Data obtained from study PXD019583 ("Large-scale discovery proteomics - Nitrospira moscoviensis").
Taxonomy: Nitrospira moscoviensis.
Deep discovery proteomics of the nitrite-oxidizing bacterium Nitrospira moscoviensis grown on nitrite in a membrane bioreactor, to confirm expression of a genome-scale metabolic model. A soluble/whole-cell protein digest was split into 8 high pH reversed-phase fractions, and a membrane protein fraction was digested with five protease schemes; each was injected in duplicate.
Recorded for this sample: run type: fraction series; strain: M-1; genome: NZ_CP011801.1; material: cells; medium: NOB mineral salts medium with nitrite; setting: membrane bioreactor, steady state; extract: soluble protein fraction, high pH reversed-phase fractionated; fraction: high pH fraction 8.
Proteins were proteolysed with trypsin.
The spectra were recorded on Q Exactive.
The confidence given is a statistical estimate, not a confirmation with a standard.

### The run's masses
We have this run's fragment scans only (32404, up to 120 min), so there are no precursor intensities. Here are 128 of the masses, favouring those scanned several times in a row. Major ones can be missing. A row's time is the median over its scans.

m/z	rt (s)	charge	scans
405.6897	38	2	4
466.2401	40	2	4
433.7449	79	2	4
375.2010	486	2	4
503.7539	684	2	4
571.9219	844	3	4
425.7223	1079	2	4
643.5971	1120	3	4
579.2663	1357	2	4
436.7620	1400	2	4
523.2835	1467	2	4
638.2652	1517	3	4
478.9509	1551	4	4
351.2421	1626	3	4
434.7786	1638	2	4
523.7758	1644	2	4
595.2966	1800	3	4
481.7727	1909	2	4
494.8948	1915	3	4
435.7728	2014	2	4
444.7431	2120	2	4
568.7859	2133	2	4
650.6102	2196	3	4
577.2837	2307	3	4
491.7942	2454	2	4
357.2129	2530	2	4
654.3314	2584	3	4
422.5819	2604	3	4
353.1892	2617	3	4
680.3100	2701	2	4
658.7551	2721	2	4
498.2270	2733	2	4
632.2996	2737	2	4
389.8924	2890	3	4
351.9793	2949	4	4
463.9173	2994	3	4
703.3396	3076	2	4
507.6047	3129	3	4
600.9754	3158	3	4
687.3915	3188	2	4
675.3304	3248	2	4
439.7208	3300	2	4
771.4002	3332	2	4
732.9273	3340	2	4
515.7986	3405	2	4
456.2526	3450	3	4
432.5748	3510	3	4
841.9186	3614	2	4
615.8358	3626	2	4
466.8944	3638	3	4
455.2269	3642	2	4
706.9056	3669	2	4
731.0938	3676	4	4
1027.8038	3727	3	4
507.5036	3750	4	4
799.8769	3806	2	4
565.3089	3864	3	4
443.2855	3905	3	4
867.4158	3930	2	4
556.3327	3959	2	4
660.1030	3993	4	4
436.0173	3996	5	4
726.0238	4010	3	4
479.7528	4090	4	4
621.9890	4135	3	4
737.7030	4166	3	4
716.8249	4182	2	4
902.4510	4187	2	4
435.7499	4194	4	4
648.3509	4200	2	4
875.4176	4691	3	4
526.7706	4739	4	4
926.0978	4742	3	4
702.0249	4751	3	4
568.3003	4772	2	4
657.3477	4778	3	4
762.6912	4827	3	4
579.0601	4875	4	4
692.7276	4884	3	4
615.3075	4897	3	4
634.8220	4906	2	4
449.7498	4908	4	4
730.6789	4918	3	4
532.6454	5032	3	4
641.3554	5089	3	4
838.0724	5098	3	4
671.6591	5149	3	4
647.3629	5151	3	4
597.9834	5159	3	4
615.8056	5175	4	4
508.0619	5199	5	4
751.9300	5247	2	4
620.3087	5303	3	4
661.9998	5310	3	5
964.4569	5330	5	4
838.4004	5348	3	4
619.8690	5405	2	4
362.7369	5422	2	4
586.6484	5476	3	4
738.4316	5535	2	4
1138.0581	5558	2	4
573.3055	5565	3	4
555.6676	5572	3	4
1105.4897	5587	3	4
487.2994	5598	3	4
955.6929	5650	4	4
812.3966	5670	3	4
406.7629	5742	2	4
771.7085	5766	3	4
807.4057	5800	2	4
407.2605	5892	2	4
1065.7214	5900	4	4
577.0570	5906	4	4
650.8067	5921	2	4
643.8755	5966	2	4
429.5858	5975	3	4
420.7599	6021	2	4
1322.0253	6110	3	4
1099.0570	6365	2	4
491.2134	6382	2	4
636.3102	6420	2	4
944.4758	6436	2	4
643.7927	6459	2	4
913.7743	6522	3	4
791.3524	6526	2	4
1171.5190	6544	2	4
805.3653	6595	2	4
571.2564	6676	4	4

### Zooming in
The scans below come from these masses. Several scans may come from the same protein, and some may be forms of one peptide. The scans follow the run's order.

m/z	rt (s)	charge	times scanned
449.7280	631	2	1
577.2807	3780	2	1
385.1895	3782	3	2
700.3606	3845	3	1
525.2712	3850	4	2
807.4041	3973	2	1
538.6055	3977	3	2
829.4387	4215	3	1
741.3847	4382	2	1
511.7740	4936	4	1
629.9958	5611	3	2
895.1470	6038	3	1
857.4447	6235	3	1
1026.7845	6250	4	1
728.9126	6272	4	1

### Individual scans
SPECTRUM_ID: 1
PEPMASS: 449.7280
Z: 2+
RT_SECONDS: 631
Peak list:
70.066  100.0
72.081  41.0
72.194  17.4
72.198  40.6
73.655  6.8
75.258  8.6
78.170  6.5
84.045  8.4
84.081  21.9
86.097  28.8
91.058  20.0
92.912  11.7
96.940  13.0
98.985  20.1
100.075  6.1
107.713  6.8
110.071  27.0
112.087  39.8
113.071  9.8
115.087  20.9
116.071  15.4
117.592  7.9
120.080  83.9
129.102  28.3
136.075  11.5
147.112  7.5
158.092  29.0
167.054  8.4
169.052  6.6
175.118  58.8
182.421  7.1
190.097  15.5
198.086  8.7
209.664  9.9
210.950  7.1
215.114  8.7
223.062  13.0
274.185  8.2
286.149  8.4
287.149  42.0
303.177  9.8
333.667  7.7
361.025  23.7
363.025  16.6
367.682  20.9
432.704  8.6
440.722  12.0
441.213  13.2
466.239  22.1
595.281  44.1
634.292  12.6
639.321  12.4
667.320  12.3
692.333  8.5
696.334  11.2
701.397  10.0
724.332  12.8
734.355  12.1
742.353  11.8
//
Assignment: FREYAGR
P(correct): 99%
Other contenders: none
Ions assigned: 84.045: E-H2O immonium; 112.087: R-NH3 immonium; 120.080: F immonium; 136.075: Y immonium; 158.092: y1-NH3+; 175.118: y1+; 215.114: y2-NH3+; 286.149: y3-NH3+; 287.149: b2-NH3+; 303.177: y3+; 367.682: y6-NH3++; 440.722: p-H2O++; 441.213: p-NH3++; 466.239: y4+; 595.281: y5+; 639.321: a5+; 667.320: b5+; 724.332: b6+; 734.355: y6-NH3+

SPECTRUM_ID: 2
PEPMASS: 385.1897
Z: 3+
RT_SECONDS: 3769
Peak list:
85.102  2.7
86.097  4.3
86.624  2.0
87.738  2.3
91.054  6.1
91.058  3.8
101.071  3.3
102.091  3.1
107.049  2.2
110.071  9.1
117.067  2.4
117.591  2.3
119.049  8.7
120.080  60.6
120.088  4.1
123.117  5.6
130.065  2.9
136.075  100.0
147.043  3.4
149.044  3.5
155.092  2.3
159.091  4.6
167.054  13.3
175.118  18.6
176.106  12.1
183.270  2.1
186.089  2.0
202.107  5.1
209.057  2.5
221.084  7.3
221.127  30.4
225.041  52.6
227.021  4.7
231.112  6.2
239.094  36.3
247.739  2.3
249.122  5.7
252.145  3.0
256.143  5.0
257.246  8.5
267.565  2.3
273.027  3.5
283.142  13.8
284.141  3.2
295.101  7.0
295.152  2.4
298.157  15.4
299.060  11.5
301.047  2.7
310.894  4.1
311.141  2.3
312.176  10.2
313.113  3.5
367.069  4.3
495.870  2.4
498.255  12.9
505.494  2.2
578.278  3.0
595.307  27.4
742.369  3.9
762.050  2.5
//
Assignment: YFTFPWHR
P(correct): 99%
Other contenders: none
Ions assigned: 110.071: H immonium; 120.080: F immonium; 136.075: Y immonium; 159.091: W immonium; 175.118: y1+; 221.127: internal FT-CO; 231.112: internal FT-H2O; 249.122: internal FT; 283.142: a2+; 295.152: y2-NH3+; 298.157: y4++; 311.141: b2+; 312.176: y2+; 498.255: y3+; 578.278: y4-NH3+; 595.307: y4+; 742.369: y5+

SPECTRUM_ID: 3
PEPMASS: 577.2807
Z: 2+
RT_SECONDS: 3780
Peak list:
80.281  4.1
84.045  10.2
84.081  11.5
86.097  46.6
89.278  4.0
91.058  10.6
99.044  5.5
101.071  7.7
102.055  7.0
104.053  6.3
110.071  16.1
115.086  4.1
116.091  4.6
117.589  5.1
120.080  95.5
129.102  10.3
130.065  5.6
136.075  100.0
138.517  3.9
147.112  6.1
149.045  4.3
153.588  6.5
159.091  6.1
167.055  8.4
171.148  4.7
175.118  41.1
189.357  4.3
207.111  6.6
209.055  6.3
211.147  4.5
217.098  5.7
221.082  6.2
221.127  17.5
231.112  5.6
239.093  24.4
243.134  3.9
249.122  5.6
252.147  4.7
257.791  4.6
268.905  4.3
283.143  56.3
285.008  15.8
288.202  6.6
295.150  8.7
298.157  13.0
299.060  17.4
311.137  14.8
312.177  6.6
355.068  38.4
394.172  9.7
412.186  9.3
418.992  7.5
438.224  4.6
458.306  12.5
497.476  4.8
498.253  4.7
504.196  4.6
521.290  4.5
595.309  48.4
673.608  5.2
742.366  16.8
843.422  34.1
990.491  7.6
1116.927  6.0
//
Same neutral mass as scan 2, in a different charge state and at about the same time. Shared peaks include scan 2's b2+, y1+, y2+, y3+, y4+ and y4++.
Assignment: YFTFPWHR
P(correct): 99%
Other contenders: none
Ions assigned: 110.071: H immonium; 120.080: F immonium; 136.075: Y immonium; 159.091: W immonium; 175.118: y1+; 221.127: internal FT-CO; 231.112: internal FT-H2O; 249.122: internal FT; 283.143: a2+; 295.150: y2-NH3+; 298.157: y4++; 311.137: b2+; 312.177: y2+; 394.172: b3-H2O+; 412.186: b3+; 498.253: y3+; 595.309: y4+; 843.422: y6+; 990.491: y7+

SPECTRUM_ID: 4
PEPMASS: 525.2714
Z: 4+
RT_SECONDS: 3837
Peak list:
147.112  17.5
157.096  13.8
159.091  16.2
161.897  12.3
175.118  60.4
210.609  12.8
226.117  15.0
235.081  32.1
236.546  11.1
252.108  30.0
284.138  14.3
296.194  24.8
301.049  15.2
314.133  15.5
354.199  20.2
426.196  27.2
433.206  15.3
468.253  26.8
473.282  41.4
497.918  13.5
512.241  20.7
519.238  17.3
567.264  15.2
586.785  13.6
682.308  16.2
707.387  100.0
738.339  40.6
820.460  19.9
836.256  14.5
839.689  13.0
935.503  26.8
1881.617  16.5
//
Assignment: LQDKAPSEFFDLPHGLQR
P(correct): 60%
Other contenders: none
Ions assigned: 175.118: y1+; 314.133: internal PSE; 354.199: y6++; 468.253: y8++; 473.282: y4+; 707.387: y6+; 820.460: y7+; 935.503: y8+

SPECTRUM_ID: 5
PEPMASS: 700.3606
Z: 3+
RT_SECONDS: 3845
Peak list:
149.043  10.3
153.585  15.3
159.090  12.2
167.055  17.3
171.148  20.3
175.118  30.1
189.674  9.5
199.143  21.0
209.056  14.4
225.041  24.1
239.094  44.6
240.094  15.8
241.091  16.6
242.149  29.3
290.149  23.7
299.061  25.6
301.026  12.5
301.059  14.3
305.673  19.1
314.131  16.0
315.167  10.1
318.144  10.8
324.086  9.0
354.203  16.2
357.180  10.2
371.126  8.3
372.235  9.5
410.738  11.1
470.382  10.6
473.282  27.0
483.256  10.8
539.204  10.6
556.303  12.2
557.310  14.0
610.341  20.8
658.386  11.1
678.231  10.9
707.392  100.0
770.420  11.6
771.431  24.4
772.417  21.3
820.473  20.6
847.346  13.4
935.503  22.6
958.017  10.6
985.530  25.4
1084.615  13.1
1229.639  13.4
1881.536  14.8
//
Assignment: LQDKAPSEFFDLPHGLQR picked at isotope +1
P(correct): 99%
Other contenders: none
Ions assigned: 175.118: y1+; 242.149: b2+; 305.673: y5++; 314.131: internal PSE; 315.167: internal DKA; 354.203: y6++; 357.180: b3+; 410.738: y7++; 473.282: y4+; 556.303: b5+; 557.310: b5+ 13C; 610.341: y5+; 707.392: y6+; 820.473: y7+; 935.503: y8+; 1229.639: y10+

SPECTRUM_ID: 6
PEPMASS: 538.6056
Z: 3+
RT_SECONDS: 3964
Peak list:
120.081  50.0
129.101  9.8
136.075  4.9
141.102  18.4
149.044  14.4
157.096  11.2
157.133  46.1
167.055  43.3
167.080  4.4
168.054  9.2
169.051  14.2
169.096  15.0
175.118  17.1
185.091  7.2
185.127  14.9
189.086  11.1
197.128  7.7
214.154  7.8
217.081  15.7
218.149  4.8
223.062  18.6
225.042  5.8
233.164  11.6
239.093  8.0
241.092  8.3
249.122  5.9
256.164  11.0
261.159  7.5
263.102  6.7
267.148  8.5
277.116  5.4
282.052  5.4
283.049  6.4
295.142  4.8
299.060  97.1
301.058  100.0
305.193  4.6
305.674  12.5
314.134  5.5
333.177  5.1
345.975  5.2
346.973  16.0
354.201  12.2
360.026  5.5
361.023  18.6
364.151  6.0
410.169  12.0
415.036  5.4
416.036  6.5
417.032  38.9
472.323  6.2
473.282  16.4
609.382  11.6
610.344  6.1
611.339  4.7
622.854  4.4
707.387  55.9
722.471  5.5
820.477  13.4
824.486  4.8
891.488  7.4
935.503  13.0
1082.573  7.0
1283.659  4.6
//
Assignment: APSEFFDLPHGLQR
P(correct): 99%
Other contenders: none
Ions assigned: 120.081: F immonium; 141.102: a2+; 169.096: b2+; 175.118: y1+; 305.674: y5++; 314.134: internal PSE; 354.201: y6++; 364.151: internal SEF; 410.169: internal FFD; 473.282: y4+; 610.344: y5+; 707.387: y6+; 820.477: y7+; 935.503: y8+; 1082.573: y9+

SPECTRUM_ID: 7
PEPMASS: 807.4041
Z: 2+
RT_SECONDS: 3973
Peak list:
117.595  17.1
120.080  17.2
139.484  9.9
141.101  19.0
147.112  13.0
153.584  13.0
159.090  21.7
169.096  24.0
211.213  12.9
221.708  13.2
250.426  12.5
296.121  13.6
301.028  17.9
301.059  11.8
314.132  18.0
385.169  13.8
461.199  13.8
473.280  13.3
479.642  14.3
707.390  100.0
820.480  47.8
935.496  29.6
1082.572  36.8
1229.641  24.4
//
The same neutral mass as scan 6, in a different charge state and at about the same time. Shared peaks include that scan's b2+, y4+, y6+, y7+, y8+ and y9+.
Assignment: APSEFFDLPHGLQR
P(correct): 99%
Other contenders: none
Ions assigned: 120.080: F immonium; 141.101: a2+; 169.096: b2+; 296.121: internal PSE-H2O; 314.132: internal PSE; 385.169: b4+; 461.199: internal PSEF; 473.280: y4+; 707.390: y6+; 820.480: y7+; 935.496: y8+; 1082.572: y9+; 1229.641: y10+

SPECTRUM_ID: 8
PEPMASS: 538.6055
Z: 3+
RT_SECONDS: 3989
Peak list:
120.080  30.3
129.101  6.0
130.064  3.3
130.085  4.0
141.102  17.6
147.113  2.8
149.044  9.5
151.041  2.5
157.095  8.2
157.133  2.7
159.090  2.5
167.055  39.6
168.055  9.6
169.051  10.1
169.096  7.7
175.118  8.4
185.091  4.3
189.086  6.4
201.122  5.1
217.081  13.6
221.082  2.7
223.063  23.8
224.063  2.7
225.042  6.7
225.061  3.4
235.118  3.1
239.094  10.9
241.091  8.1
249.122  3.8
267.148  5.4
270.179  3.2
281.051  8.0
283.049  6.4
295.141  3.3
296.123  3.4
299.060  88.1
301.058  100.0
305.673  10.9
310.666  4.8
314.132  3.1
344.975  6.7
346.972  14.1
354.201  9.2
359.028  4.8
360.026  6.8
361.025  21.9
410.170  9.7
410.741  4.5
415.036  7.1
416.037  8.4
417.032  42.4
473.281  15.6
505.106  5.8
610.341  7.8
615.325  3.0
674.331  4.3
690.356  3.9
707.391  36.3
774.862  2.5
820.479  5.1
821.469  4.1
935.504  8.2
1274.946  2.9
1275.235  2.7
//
Same precursor as scan 6 and at about the same time. Recurring here: scan 6's y1+, y4+, y5+, y5++, y6+, y6++, y7+ and y8+.
Assignment: APSEFFDLPHGLQR
P(correct): 99%
Other contenders: none
Ions assigned: 120.080: F immonium; 141.102: a2+; 169.096: b2+; 175.118: y1+; 296.123: internal PSE-H2O; 305.673: y5++; 314.132: internal PSE; 354.201: y6++; 410.170: internal FFD; 410.741: y7++; 473.281: y4+; 610.341: y5+; 615.325: y10++; 707.391: y6+; 820.479: y7+; 935.504: y8+

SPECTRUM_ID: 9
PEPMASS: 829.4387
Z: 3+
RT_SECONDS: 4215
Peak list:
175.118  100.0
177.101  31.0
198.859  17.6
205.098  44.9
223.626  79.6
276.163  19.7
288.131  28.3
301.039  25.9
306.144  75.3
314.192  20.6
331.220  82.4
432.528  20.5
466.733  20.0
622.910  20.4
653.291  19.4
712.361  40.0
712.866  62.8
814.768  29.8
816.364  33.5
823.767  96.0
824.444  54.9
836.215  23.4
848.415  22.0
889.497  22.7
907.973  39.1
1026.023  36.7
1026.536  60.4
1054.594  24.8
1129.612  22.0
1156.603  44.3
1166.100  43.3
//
Assignment: GFTLPRPLATVSLSNVGTNDDRR
P(correct): 90%
Other contenders: none
Ions assigned: 175.118: y1+; 177.101: a2+; 205.098: b2+; 223.626: y3++; 288.131: b3-H2O+; 306.144: b3+; 314.192: y2-NH3+; 331.220: y2+; 466.733: y8++; 816.364: y7-NH3+; 823.767: p-NH3+++; 907.973: y17++; 1026.023: y19-NH3++; 1054.594: b10+; 1156.603: b22++

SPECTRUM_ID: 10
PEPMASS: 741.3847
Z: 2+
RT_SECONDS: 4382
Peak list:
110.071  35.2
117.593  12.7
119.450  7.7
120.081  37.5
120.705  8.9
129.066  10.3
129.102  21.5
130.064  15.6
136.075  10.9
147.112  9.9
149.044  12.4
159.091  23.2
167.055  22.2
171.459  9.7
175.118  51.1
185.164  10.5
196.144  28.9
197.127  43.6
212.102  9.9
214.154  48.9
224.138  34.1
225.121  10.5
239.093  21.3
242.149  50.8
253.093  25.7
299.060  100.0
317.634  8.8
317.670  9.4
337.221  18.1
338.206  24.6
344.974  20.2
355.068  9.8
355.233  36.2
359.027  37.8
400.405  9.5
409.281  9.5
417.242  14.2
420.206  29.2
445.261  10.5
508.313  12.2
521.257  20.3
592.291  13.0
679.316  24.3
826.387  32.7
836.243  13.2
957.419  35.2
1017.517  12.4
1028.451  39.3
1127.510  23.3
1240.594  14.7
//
Assignment: QLLVAMFSATSGEK
P(correct): 99%
Other contenders: none
Ions assigned: 120.081: F immonium; 129.102: y1-H2O+; 147.112: y1+; 214.154: a2+; 224.138: b2-H2O+; 225.121: b2-NH3+; 242.149: b2+; 337.221: b3-H2O+; 338.206: b3-NH3+; 355.233: b3+; 420.206: y4+; 508.313: b5-NH3+; 521.257: y5+; 592.291: y6+; 679.316: y7+; 826.387: y8+; 957.419: y9+; 1028.451: y10+; 1240.594: y12+

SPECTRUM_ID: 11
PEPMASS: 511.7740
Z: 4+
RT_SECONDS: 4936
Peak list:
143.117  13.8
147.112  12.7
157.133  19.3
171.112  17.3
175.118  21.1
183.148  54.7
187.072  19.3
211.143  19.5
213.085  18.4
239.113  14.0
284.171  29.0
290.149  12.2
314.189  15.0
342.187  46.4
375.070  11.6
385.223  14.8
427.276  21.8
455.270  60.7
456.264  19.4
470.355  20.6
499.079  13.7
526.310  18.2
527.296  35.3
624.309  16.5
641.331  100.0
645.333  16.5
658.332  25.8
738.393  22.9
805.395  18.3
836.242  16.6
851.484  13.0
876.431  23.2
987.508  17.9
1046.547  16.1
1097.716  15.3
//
Assignment: RGQIADPIFGLAFMAATHK
P(correct): 99%
Other contenders: none
Ions assigned: 143.117: internal GL-CO; 147.112: y1+; 171.112: internal GL; 183.148: internal PI-CO; 187.072: internal AD; 211.143: internal PI; 213.085: internal DP; 239.113: internal TH; 284.171: y2+; 314.189: a3+; 342.187: b3+; 385.223: y3+; 427.276: a4+; 455.270: b4+; 456.264: y4+; 526.310: b5+; 527.296: y5+; 624.309: b6-NH3+; 641.331: b6+; 645.333: y12-NH3++; 658.332: y6+; 738.393: b7+; 805.395: y7+; 851.484: b8+; 876.431: y8+; 1046.547: y10+

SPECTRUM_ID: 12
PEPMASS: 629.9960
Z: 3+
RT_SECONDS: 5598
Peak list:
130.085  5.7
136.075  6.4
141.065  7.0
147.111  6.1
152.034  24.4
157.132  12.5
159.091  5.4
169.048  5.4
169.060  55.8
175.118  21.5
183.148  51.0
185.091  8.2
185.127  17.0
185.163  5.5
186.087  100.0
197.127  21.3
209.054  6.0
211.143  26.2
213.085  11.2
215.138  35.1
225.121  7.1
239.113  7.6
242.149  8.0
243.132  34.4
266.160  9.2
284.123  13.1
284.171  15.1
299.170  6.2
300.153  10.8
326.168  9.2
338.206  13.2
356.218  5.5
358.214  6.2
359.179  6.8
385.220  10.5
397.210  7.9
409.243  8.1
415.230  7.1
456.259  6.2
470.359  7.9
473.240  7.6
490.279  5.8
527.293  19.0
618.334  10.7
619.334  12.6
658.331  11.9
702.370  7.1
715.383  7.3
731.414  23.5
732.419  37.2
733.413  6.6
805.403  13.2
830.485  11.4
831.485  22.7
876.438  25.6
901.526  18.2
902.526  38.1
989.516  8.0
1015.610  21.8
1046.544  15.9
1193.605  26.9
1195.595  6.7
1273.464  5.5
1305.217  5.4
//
Against scan 11, the neutral mass is about 156.10 Da lighter. Recurring here: that scan's y2+, y3+, y4+, y5+, y6+, y7+, y8+ and y10+. Moved by the same mass: scan 11's b3+ to 186.087 (b2+ here), b4+ to 299.170 (b3+ here).
Assignment: GQIADPIFGLAFMAATHK
P(correct): 99%
Other contenders: none
Ions assigned: 130.085: y1-NH3+; 147.111: y1+; 169.060: b2-NH3+; 186.087: b2+; 242.149: internal GLA; 266.160: y2-H2O+; 284.123: internal ADP; 284.171: y2+; 299.170: b3+; 300.153: internal IAD; 326.168: internal DPI; 358.214: internal PIF; 385.220: y3+; 397.210: internal IADP; 415.230: internal PIFG; 456.259: y4+; 473.240: internal DPIF; 527.293: y5+; 658.331: y6+; 702.370: y13++; 805.403: y7+; 876.438: y8+; 989.516: y9+; 1046.544: y10+; 1193.605: y11+

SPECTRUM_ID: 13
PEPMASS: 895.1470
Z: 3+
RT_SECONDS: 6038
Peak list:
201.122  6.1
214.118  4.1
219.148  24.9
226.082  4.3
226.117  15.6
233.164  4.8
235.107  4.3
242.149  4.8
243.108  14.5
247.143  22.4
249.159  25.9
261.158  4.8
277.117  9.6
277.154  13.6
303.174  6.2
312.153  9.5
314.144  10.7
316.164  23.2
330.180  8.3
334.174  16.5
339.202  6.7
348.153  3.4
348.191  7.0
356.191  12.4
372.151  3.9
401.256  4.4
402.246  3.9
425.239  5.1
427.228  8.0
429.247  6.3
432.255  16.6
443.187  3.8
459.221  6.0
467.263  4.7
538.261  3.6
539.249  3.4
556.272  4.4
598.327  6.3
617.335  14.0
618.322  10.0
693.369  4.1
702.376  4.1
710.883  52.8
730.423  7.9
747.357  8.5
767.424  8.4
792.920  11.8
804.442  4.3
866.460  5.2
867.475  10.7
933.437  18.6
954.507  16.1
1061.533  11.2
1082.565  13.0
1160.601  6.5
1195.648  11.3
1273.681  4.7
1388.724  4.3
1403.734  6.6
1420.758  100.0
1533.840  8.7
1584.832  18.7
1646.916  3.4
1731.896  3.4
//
Assignment: VFSLFEANQLIPQLQSHLSQVQR picked at isotope +1
P(correct): 98%
Other contenders: none
Ions assigned: 201.122: internal SL; 219.148: a2+; 226.117: internal PQ; 233.164: internal LF-CO; 235.107: internal FS; 242.149: internal QL; 243.108: internal NQ; 247.143: b2+; 261.158: internal LF; 277.117: internal FE; 303.174: y2+; 314.144: internal ANQ; 316.164: b3-H2O+; 330.180: internal FSL-H2O; 334.174: b3+; 339.202: internal IPQ; 348.153: internal FEA; 348.191: internal FSL; 356.191: internal NQL; 402.246: y3+; 425.239: y7-H2O++; 427.228: internal ANQL; 429.247: b4-H2O+; 443.187: internal EANQ; 598.327: y10++; 617.335: y5+; 702.376: y12-NH3++; 710.883: y12++; 730.423: y6+; 767.424: y13++; 867.475: y7+; 954.507: y8+; 1082.565: y9+; 1195.648: y10+; 1403.734: y12-NH3+; 1420.758: y12+; 1533.840: y13+; 1646.916: y14+

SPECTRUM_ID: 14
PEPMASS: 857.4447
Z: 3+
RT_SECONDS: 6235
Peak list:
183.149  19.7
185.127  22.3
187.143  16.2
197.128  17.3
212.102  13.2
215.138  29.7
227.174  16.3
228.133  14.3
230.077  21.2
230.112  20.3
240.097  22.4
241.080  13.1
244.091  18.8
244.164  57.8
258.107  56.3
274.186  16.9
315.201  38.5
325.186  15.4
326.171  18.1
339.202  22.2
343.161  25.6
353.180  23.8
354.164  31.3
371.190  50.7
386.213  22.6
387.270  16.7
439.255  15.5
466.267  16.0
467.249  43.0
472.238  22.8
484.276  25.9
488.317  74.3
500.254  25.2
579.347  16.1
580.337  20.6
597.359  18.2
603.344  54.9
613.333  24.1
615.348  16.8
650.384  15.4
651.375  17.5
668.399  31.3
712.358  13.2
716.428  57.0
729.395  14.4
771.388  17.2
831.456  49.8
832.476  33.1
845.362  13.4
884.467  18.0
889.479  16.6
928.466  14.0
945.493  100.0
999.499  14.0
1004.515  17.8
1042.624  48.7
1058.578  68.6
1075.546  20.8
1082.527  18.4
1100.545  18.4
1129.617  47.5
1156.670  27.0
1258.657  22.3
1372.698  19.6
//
Assignment: QEILLALNDSTNEALNDIDTLVR
P(correct): 99%
Other contenders: none
Ions assigned: 185.127: internal LA; 187.143: internal TL-CO; 197.128: internal TL-H2O; 215.138: internal TL; 227.174: internal IL; 228.133: internal LN; 230.077: internal ND; 230.112: a2+; 240.097: b2-H2O+; 241.080: b2-NH3+; 244.091: internal NE; 258.107: b2+; 274.186: y2+; 343.161: internal LND; 353.180: b3-H2O+; 354.164: b3-NH3+; 371.190: b3+; 387.270: y3+; 466.267: b4-H2O+; 467.249: b4-NH3+; 484.276: b4+; 488.317: y4+; 579.347: b5-H2O+; 580.337: b5-NH3+; 597.359: b5+; 603.344: y5+; 650.384: b6-H2O+; 651.375: b6-NH3+; 668.399: b6+; 716.428: y6+; 831.456: y7+; 928.466: y8-NH3+; 945.493: y8+; 1058.578: y9+; 1129.617: y10+; 1258.657: y11+; 1372.698: y12+

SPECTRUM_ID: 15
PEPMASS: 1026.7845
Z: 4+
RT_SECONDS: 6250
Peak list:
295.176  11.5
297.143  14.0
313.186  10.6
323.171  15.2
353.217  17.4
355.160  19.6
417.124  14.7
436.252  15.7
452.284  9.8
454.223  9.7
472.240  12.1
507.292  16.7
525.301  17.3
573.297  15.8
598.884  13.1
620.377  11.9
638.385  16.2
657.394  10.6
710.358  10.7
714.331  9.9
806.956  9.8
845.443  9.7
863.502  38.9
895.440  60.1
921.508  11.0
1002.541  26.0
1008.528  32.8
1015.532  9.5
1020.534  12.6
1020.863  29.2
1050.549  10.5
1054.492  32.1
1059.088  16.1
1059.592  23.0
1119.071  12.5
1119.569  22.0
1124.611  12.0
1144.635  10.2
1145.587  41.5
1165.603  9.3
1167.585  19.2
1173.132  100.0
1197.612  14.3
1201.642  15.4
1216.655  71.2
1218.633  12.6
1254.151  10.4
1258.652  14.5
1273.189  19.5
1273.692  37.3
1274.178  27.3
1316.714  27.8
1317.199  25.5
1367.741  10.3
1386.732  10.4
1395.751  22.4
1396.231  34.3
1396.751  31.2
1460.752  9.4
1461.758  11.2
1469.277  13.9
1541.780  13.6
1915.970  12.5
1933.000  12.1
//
Assignment: GPSVLAIDDADIFGTSLSPMLYDIATEDRKPLVMIALR
P(correct): 90%
Other contenders: none
Ions assigned: 323.171: b4-H2O+; 417.124: internal DDAD; 436.252: b5-H2O+; 507.292: b6-H2O+; 525.301: b6+; 598.884: y10++; 620.377: b7-H2O+; 638.385: b7+; 806.956: y14++; 863.502: y15++; 1002.541: y17++; 1054.492: b11+; 1059.088: y18++; 1059.592: y18++ 13C; 1124.611: y19++; 1167.585: b12+; 1173.132: y20++; 1216.655: y21++; 1273.189: y22++; 1273.692: y22++ 13C; 1316.714: y23++; 1386.732: y25-H2O++; 1395.751: y25++; 1460.752: y26-NH3++; 1469.277: y26++

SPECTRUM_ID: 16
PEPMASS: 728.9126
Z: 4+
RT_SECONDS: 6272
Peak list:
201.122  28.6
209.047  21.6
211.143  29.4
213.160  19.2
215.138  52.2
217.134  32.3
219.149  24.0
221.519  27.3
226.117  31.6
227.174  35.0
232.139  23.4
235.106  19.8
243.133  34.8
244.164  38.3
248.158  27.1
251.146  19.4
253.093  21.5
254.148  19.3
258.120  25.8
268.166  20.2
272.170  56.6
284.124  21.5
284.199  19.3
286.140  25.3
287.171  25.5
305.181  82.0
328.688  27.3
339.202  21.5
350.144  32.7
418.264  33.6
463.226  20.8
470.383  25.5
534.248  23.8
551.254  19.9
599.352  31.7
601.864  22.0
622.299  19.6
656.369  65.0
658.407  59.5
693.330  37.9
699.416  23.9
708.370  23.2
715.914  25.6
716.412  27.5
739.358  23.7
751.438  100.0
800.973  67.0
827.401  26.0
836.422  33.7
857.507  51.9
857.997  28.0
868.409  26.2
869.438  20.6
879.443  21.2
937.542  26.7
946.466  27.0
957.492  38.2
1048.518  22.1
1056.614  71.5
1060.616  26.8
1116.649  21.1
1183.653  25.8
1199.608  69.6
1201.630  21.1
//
Assignment: LAFPDHLYLELVADIVSRPVVFIGTK
P(correct): 90%
Other contenders: none
Ions assigned: 201.122: y4-NH3++; 248.158: y2+; 286.140: internal VAD; 287.171: y3-H2O+; 305.181: y3+; 350.144: internal PDH; 418.264: y4+; 463.226: internal PDHL; 601.864: y11++; 658.407: y12++; 715.914: y13++; 716.412: y13++ 13C; 751.438: y14++; 800.973: y15++; 857.507: y16++; 1116.649: y20++; 1199.608: b10+

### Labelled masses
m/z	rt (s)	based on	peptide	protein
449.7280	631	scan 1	FREYAGR	Novel STAND NTPase 5 domain-containing protein (A0A0K2G995)
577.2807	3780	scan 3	YFTFPWHR	Novel STAND NTPase 5 domain-containing protein (A0A0K2G995)
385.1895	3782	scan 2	YFTFPWHR	Novel STAND NTPase 5 domain-containing protein (A0A0K2G995)
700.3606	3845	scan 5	LQDKAPSEFFDLPHGLQR picked at isotope +1	Novel STAND NTPase 5 domain-containing protein (A0A0K2G995)
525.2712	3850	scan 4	LQDKAPSEFFDLPHGLQR (uncertain)	Novel STAND NTPase 5 domain-containing protein (A0A0K2G995), if the peptide is right
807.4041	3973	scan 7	APSEFFDLPHGLQR	Novel STAND NTPase 5 domain-containing protein (A0A0K2G995)
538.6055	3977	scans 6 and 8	APSEFFDLPHGLQR	Novel STAND NTPase 5 domain-containing protein (A0A0K2G995)
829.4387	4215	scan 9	GFTLPRPLATVSLSNVGTNDDRR	Novel STAND NTPase 5 domain-containing protein (A0A0K2G995)
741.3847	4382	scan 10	QLLVAMFSATSGEK	Novel STAND NTPase 5 domain-containing protein (A0A0K2G995)
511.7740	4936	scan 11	RGQIADPIFGLAFMAATHK	Novel STAND NTPase 5 domain-containing protein (A0A0K2G995)
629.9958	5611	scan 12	GQIADPIFGLAFMAATHK	Novel STAND NTPase 5 domain-containing protein (A0A0K2G995)
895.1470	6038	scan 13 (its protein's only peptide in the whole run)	VFSLFEANQLIPQLQSHLSQVQR picked at isotope +1	DUF2203 domain-containing protein (A0A0K2G8G6) (rests on one peptide)
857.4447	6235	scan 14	QEILLALNDSTNEALNDIDTLVR	Novel STAND NTPase 5 domain-containing protein (A0A0K2G995)
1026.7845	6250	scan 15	GPSVLAIDDADIFGTSLSPMLYDIATEDRKPLVMIALR	Novel STAND NTPase 5 domain-containing protein (A0A0K2G995)
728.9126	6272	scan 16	LAFPDHLYLELVADIVSRPVVFIGTK	Novel STAND NTPase 5 domain-containing protein (A0A0K2G995)

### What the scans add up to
- Scans 1, 2, 3, 5, 6, 7, 8, 9, 10, 11, 12, 14, 15 and 16: 11 peptides of Novel STAND NTPase 5 domain-containing protein (NITMOv2_0746, A0A0K2G995). These scans cover residues 117-124, 140-162, 195-220, 419-456, 515-553, 571-593 and 623-641 of its 836 residues. Scan 4 may belong here too.